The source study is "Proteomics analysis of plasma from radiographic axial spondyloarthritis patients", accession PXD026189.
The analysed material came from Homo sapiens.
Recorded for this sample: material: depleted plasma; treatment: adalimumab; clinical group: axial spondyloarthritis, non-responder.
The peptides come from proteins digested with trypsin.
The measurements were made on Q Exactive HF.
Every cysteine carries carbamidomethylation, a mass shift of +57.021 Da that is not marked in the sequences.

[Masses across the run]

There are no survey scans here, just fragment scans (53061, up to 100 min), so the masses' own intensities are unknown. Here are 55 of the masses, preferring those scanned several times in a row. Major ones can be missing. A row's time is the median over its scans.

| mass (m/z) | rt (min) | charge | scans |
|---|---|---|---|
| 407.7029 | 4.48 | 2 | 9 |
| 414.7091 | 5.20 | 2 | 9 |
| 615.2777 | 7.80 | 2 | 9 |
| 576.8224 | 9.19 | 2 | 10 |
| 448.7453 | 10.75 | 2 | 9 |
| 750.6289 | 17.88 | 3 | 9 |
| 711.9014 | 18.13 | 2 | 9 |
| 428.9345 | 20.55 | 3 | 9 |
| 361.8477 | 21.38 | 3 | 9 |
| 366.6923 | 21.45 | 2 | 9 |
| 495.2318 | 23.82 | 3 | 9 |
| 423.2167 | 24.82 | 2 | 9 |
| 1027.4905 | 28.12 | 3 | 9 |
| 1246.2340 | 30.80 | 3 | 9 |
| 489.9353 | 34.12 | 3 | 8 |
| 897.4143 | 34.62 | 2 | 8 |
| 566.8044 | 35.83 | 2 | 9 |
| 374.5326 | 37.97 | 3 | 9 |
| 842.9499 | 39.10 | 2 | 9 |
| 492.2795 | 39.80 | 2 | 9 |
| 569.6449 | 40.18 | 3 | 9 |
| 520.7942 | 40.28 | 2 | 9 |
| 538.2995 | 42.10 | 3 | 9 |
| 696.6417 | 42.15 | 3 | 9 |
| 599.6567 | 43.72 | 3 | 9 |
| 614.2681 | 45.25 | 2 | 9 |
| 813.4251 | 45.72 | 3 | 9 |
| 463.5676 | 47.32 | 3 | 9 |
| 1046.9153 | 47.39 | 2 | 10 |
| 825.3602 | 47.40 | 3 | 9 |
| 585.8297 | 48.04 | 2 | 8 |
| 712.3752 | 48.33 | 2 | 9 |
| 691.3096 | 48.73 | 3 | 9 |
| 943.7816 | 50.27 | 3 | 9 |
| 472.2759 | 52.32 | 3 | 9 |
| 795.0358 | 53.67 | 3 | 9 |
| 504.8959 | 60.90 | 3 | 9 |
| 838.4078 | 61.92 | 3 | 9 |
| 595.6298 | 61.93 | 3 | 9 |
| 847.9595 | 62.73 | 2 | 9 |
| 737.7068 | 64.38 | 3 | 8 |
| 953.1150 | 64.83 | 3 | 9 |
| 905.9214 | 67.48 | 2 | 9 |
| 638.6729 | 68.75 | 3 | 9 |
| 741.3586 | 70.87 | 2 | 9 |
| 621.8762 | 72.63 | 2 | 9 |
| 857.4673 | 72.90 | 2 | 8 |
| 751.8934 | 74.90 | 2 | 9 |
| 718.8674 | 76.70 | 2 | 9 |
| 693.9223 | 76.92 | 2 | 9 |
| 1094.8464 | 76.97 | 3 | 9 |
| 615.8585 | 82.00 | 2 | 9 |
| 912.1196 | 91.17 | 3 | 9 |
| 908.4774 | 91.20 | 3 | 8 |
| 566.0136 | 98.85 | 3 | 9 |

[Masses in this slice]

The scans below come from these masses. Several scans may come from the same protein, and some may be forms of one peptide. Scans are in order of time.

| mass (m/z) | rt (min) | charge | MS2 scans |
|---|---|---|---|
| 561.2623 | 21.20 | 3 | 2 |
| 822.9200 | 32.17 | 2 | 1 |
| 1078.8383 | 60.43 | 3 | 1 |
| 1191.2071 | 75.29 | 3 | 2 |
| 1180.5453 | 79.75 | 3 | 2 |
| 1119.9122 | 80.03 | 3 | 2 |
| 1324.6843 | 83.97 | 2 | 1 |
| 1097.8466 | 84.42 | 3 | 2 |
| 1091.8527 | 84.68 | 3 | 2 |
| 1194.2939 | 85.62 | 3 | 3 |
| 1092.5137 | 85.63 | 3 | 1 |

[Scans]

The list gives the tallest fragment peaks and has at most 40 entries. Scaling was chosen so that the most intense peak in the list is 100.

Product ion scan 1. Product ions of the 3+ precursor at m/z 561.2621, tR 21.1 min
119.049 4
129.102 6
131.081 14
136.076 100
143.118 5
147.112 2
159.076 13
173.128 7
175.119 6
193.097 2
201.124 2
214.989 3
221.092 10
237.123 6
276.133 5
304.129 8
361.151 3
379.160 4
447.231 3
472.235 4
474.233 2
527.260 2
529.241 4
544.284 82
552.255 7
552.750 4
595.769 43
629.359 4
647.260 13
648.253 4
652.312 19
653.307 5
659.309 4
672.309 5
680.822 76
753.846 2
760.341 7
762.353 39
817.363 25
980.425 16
Possible peptides:
* GTYGLSCQRDPNTGR [99%]
Protein: Apolipoprotein B-100 (APOB, P04114)
Peak identities: {"y1+": 175.119, "y4+": 447.231, "y5+": 544.284, "y6+": 659.309, "y8++": 472.235, "y9++": 552.255, "y10++": 595.769, "y11++": 652.312, "y12++": 680.822, "y13++": 762.353, "b2+": 159.076, "b4+": 379.160, "y5-NH3+": 527.260, "y12-NH3++": 672.309, "y13-NH3++": 753.846, "b3-H2O+": 304.129, "b4-H2O+": 361.151, "b5-H2O+": 474.233, "a2+": 131.081, "int LS-CO": 173.128, "int YG-CO": 193.097, "int LS": 201.124, "int YG": 221.092, "imm. Y": 136.076}

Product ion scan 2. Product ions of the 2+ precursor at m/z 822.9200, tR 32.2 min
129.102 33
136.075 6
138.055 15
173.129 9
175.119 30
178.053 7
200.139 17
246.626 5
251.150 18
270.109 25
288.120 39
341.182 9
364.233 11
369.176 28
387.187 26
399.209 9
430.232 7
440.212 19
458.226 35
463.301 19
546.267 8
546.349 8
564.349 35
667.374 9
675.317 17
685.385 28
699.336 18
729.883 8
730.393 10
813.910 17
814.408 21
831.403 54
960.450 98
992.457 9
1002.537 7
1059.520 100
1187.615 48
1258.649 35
Possible peptides:
* ADTVAKVQ[Deamidated]GVEFSHR [99%]
Protein: Apolipoprotein B-100 (APOB, P04114)
Peak identities: {"y1+": 175.119, "y3+": 399.209, "y5+": 675.317, "y7+": 831.403, "y8+": 960.450, "y9+": 1059.520, "y10+": 1187.615, "y11+": 1258.649, "y13++": 729.883, "b3+": 288.120, "b4+": 387.187, "b5+": 458.226, "b7+": 685.385, "b3-H2O+": 270.109, "b4-H2O+": 369.176, "b5-H2O+": 440.212, "b7-H2O+": 667.374, "a5+": 430.232, "p-H2O++": 813.910, "p-NH3++": 814.408, "int AK": 200.139}

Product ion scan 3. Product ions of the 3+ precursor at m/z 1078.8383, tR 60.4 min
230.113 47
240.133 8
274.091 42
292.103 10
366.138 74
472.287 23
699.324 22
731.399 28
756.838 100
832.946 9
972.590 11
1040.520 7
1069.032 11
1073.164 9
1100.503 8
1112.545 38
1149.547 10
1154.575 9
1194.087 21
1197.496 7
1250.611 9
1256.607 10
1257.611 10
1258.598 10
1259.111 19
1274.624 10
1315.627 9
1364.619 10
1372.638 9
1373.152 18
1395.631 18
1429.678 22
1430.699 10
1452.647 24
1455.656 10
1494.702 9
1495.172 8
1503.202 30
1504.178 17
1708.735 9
Possible peptides:
* TQFNNNEYSQ[Deamidated]DLDAYNTKDKIGVELTGR [80%]
Protein: Apolipoprotein B-100 (APOB, P04114), if the peptide is right
Peak identities: {"y7+": 731.399, "y9+": 972.590, "y15++": 832.946, "y19++": 1069.032, "y20++": 1112.545, "y21++": 1194.087, "y22++": 1258.598, "y23++": 1315.627, "y24++": 1372.638, "y25++": 1429.678, "y26++": 1503.202, "b2+": 230.113, "y26-NH3++": 1494.702, "p-NH3+++": 1073.164, "y22++ isotope": 1259.111}

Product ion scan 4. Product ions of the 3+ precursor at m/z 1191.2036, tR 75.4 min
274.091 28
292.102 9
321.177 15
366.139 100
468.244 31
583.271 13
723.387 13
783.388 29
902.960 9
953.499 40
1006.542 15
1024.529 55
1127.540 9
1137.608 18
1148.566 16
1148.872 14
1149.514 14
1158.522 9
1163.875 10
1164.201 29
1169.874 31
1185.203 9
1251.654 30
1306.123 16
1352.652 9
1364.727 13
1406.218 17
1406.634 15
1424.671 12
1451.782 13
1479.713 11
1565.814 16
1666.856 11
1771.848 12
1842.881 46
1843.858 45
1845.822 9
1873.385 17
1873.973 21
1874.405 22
Possible peptides:
* LSNDMM[Dioxidation]GSYAEM[Oxidation]KFDHTNSLNIAGLSLDFSSK [20%]
* LSNDM[Dioxidation]MGSYAEM[Oxidation]KFDHTNSLNIAGLSLDFSSK [20%]
Protein: Apolipoprotein B-100 (APOB, P04114), if the peptide is right
Peak identities, assuming the first: {"y3+": 321.177, "y4+": 468.244, "y5+": 583.271, "y7+": 783.388, "y9+": 953.499, "y10+": 1024.529, "y11+": 1137.608, "y12+": 1251.654, "y13+": 1364.727, "y14+": 1451.782, "y15+": 1565.814, "y16+": 1666.856, "y24++": 1352.652, "y26++": 1424.671, "p-CH4SO+++": 1169.874, "p-H2O+++": 1185.203}

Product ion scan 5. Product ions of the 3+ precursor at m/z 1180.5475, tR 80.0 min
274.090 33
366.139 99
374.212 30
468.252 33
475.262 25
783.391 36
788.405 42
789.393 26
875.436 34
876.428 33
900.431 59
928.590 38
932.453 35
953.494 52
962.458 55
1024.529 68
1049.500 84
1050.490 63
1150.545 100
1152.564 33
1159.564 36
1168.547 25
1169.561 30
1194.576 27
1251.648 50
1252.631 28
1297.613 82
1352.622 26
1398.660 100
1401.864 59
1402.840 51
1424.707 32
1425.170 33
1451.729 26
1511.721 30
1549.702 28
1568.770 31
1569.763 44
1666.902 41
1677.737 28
Possible peptides:
* LSNDMM[Oxidation]GSYAEMKFDHTNSLNIAGLSLDFSSK [25%]
* LSNDM[Oxidation]MGSYAEMKFDHTNSLNIAGLSLDFSSK [25%]
* LSNDMMGSYAEM[Oxidation]KFDHTNSLNIAGLSLDFSSK [10%]
Protein: Apolipoprotein B-100 (APOB, P04114), if the peptide is right
Peak identities, assuming the first: {"y4+": 468.252, "y7+": 783.391, "y9+": 953.494, "y10+": 1024.529, "y12+": 1251.648}

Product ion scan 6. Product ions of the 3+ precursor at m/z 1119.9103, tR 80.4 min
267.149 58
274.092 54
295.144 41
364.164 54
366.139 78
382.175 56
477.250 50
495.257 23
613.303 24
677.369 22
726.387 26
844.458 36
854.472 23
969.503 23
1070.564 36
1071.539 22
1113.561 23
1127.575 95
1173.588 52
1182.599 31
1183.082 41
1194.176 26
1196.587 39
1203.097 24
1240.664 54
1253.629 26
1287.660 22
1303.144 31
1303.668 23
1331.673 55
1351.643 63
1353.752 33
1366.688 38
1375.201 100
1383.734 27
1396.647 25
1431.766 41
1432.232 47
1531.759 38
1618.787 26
Possible peptides:
* FFSLLSGSLNSHGLELN[Deamidated]ADILGTDKINSGAHK as its M+1 isotope [45%]
* FFSLLSGSLN[Deamidated]SHGLELNADILGTDKINSGAHK as its M+1 isotope [45%]
Protein: Apolipoprotein B-100 (APOB, P04114)
Peak identities, assuming the first: {"y6+": 613.303, "y7+": 726.387, "y8+": 854.472, "y9+": 969.503, "y10+": 1070.564, "y11+": 1127.575, "y12+": 1240.664, "y13+": 1353.752, "y13++": 677.369, "y23++": 1203.097, "y25++": 1303.144, "y26++": 1331.673, "y27++": 1375.201, "b2+": 295.144, "b3+": 382.175, "b4+": 495.257, "y27-NH3++": 1366.688, "b3-H2O+": 364.164, "b4-H2O+": 477.250, "a2+": 267.149, "p-H2O+++": 1113.561}

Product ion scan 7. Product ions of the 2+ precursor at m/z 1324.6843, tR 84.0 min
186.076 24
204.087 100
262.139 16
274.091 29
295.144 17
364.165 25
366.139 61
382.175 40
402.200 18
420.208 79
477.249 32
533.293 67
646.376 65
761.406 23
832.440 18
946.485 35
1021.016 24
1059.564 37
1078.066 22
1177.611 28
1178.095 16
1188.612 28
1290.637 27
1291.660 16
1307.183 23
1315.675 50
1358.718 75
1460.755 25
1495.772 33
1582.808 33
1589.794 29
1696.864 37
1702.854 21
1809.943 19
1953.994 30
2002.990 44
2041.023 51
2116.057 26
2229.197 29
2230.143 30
Possible peptides:
* FFSLLSGSLNSHGLELNADILGTDK [99%]
Protein: Apolipoprotein B-100 (APOB, P04114)
Peak identities: {"y2+": 262.139, "y4+": 420.208, "y5+": 533.293, "y6+": 646.376, "y7+": 761.406, "y8+": 832.440, "y9+": 946.485, "y10+": 1059.564, "y11+": 1188.612, "y13+": 1358.718, "y14+": 1495.772, "y15+": 1582.808, "y16+": 1696.864, "y17+": 1809.943, "y19+": 1953.994, "y20+": 2041.023, "y20++": 1021.016, "y23++": 1177.611, "b2+": 295.144, "b3+": 382.175, "b12+": 1290.637, "b14+": 1460.755, "b15+": 1589.794, "b19+": 2002.990, "b20+": 2116.057, "y4-H2O+": 402.200, "b3-H2O+": 364.165, "b4-H2O+": 477.249, "p-H2O++": 1315.675}

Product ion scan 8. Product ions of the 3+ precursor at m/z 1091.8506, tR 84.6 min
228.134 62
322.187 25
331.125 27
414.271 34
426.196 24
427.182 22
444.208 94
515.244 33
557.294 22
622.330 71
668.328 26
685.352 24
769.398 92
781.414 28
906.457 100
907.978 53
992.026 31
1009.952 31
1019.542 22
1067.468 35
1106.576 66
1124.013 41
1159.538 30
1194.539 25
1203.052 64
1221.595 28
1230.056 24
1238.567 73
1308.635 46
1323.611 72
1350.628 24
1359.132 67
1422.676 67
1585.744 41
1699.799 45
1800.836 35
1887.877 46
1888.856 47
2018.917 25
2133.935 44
Possible peptides:
* LNTDIAGLASAIDMSTNYNSDSLHFSNVFR [99%]
Protein: Apolipoprotein B-100 (APOB, P04114)
Peak identities: {"y2+": 322.187, "y5+": 622.330, "y6+": 769.398, "y7+": 906.457, "y8+": 1019.542, "y9+": 1106.576, "y10+": 1221.595, "y11+": 1308.635, "y12+": 1422.676, "y13+": 1585.744, "y14+": 1699.799, "y15+": 1800.836, "y16+": 1887.877, "y17+": 2018.917, "y17++": 1009.952, "y18+": 2133.935, "y18++": 1067.468, "y19++": 1124.013, "y20++": 1159.538, "y21++": 1203.052, "y22++": 1238.567, "y24++": 1323.611, "y25++": 1359.132, "b2+": 228.134, "b4+": 444.208, "b5+": 557.294, "b7+": 685.352, "y21-NH3++": 1194.539, "y22-NH3++": 1230.056, "y25-NH3++": 1350.628, "b4-H2O+": 426.196, "b4-NH3+": 427.182, "b7-NH3+": 668.328, "b8-NH3+": 781.414, "int NTD": 331.125}

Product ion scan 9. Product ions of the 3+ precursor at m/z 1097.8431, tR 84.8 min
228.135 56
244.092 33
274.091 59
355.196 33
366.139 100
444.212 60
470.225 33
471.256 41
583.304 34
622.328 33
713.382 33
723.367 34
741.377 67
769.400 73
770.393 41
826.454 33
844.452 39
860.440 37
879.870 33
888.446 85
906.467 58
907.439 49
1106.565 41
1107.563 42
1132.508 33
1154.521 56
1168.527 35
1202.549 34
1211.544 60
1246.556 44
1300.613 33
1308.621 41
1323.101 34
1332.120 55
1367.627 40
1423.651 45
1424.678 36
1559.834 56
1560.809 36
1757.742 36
Possible peptides:
* LNTDIAGLASAIDM[Oxidation]STNYN[Deamidated]SDSLHFSNVFR as its M+1 isotope [80%]
Protein: Apolipoprotein B-100 (APOB, P04114), if the peptide is right
Peak identities: {"y5+": 622.328, "y6+": 769.400, "y7+": 906.467, "y9+": 1106.565, "y11+": 1308.621, "y12+": 1423.651, "y19++": 1132.508, "y21++": 1211.544, "y24++": 1332.120, "y25++": 1367.627, "b2+": 228.135, "b4+": 444.212, "y7-H2O+": 888.446, "y21-H2O++": 1202.549, "y24-H2O++": 1323.101, "y9+ isotope": 1107.563}

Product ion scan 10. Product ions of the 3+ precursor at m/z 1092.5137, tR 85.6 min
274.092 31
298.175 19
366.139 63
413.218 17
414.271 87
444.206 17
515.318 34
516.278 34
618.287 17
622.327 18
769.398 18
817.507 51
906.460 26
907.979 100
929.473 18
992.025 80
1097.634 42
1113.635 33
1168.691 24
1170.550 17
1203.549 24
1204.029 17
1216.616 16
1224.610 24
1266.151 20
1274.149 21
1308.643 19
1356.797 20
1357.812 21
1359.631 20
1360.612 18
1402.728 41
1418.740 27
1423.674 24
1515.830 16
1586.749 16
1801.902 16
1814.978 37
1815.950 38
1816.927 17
Possible peptides:
* LNTDIAGLASAIDMSTNYN[Deamidated]SDSLHFSNVFR as its M+1 isotope [80%]
* LN[Deamidated]TDIAGLASAIDMSTNYN[Deamidated]SDSLHFSNVFR [5%]
Protein: Apolipoprotein B-100 (APOB, P04114)
Peak identities, assuming the first: {"y5+": 622.327, "y6+": 769.398, "y7+": 906.460, "y11+": 1308.643, "y12+": 1423.674, "y13+": 1586.749, "y21++": 1203.549, "y25++": 1359.631, "b4+": 444.206}

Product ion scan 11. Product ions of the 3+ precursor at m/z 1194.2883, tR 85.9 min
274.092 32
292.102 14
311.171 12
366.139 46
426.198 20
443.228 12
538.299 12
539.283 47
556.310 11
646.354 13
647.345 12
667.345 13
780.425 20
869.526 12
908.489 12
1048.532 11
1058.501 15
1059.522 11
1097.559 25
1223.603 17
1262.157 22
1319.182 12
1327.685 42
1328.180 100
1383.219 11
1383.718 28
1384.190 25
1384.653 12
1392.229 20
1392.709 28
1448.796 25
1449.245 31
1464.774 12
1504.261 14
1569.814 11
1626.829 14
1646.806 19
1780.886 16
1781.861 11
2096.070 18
Possible peptides:
* QTVNLQLQ[Deamidated]PYSLVTTLNSDLKYN[Deamidated]ALDLTNNGK [45%]
* QTVNLQLQ[Deamidated]PYSLVTTLNSDLKYNALDLTNN[Deamidated]GK [35%]
* QTVNLQLQ[Deamidated]PYSLVTTLNSDLKYNALDLTN[Deamidated]NGK [5%]
Protein: Apolipoprotein B-100 (APOB, P04114)
Peak identities, assuming the first: {"y6+": 646.354, "y11+": 1223.603, "y13+": 1464.774, "y16+": 1780.886, "y19+": 2096.070, "y19++": 1048.532, "y24++": 1328.180, "y25++": 1392.709, "y26++": 1449.245, "y28++": 1569.814, "y29++": 1626.829, "b4+": 443.228, "b5+": 556.310, "y24-H2O++": 1319.182, "y25-H2O++": 1383.718, "y25-NH3++": 1384.190, "y27-H2O++": 1504.261, "b3-H2O+": 311.171, "b4-NH3+": 426.198, "b5-H2O+": 538.299, "b5-NH3+": 539.283, "b6-NH3+": 667.345, "b7-NH3+": 780.425, "b8-H2O+": 908.489}

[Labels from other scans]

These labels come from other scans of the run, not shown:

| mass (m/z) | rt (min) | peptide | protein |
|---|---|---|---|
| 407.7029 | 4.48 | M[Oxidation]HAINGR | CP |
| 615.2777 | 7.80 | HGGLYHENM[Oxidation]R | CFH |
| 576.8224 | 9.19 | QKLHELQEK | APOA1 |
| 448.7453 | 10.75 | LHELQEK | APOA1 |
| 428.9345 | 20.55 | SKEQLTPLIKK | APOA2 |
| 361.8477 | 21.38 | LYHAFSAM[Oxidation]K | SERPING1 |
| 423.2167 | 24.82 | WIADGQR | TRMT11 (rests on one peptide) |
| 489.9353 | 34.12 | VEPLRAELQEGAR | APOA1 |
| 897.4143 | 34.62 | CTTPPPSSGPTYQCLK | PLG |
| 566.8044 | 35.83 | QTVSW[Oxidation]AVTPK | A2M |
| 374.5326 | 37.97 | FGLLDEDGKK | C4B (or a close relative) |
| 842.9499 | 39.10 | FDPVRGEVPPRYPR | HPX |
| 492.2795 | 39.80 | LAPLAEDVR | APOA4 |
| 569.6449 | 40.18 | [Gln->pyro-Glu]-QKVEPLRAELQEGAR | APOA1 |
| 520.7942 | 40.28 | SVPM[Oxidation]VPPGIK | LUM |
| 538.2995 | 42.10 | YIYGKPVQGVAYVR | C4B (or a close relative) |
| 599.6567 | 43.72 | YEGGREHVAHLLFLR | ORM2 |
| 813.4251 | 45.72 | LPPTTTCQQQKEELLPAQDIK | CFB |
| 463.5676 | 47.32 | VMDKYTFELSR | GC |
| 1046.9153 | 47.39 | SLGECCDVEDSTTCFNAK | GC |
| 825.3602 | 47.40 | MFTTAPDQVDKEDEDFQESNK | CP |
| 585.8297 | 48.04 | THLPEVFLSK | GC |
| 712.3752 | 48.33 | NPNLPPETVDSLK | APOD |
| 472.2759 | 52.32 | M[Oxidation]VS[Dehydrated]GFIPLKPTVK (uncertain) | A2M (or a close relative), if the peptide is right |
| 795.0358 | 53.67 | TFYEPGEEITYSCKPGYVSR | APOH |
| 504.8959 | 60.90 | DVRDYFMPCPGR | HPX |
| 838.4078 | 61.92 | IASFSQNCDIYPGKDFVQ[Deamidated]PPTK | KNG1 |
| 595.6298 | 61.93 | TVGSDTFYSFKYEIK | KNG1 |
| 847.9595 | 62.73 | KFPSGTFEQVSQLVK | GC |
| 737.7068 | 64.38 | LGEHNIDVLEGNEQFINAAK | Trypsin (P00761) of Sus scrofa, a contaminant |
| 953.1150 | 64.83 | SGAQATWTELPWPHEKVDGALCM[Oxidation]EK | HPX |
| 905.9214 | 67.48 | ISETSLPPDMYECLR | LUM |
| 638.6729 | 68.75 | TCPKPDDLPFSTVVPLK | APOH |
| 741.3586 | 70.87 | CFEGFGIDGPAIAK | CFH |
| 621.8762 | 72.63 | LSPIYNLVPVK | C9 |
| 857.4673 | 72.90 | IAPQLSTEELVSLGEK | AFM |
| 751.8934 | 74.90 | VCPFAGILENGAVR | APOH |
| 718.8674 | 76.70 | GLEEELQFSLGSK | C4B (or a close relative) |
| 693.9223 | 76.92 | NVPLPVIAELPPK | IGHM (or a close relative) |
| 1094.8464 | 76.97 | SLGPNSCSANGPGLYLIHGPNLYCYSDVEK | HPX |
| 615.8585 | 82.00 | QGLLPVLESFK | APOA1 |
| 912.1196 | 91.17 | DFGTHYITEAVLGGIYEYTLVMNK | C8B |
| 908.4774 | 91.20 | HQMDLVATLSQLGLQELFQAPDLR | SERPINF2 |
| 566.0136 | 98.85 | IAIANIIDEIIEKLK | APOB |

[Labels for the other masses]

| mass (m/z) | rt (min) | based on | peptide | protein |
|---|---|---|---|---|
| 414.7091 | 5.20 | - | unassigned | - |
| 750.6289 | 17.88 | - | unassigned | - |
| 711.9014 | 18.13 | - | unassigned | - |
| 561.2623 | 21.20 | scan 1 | GTYGLSCQRDPNTGR | APOB |
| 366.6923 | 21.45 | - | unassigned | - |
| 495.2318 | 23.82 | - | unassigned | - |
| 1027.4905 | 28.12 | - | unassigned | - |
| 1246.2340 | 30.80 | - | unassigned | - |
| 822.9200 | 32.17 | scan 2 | ADTVAKVQ[Deamidated]GVEFSHR | APOB |
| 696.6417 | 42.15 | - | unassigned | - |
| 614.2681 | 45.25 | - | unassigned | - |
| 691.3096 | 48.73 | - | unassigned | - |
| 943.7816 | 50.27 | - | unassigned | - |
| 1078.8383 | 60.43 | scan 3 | TQFNNNEYSQ[Deamidated]DLDAYNTKDKIGVELTGR (uncertain) | APOB, if the peptide is right |
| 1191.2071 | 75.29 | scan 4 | LSNDMM[Dioxidation]GSYAEM[Oxidation]KFDHTNSLNIAGLSLDFSSK (only a guess) | APOB, if the peptide is right |
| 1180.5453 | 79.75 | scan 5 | LSNDMM[Oxidation]GSYAEMKFDHTNSLNIAGLSLDFSSK (only a guess) | APOB, if the peptide is right |
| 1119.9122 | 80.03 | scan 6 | FFSLLSGSLNSHGLELN[Deamidated]ADILGTDKINSGAHK as its M+1 isotope (uncertain) | APOB |
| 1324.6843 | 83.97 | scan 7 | FFSLLSGSLNSHGLELNADILGTDK | APOB |
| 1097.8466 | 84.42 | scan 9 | LNTDIAGLASAIDM[Oxidation]STNYN[Deamidated]SDSLHFSNVFR as its M+1 isotope (uncertain) | APOB, if the peptide is right |
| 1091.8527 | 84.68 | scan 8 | LNTDIAGLASAIDMSTNYNSDSLHFSNVFR | APOB |
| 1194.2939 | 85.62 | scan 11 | QTVNLQLQ[Deamidated]PYSLVTTLNSDLKYN[Deamidated]ALDLTNNGK (site uncertain) | APOB |
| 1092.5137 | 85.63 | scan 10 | LNTDIAGLASAIDMSTNYN[Deamidated]SDSLHFSNVFR as its M+1 isotope (uncertain) | APOB |

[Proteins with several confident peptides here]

- Scans 1, 2, 6, 7, 8, 10 and 11: 6 peptides of Apolipoprotein B-100 (APOB, P04114). These scans cover residues 1499-1513, 1611-1642, 1782-1813 and 1853-1897 of its 4563 residues. Scans 3, 4, 5 and 9 may belong here too.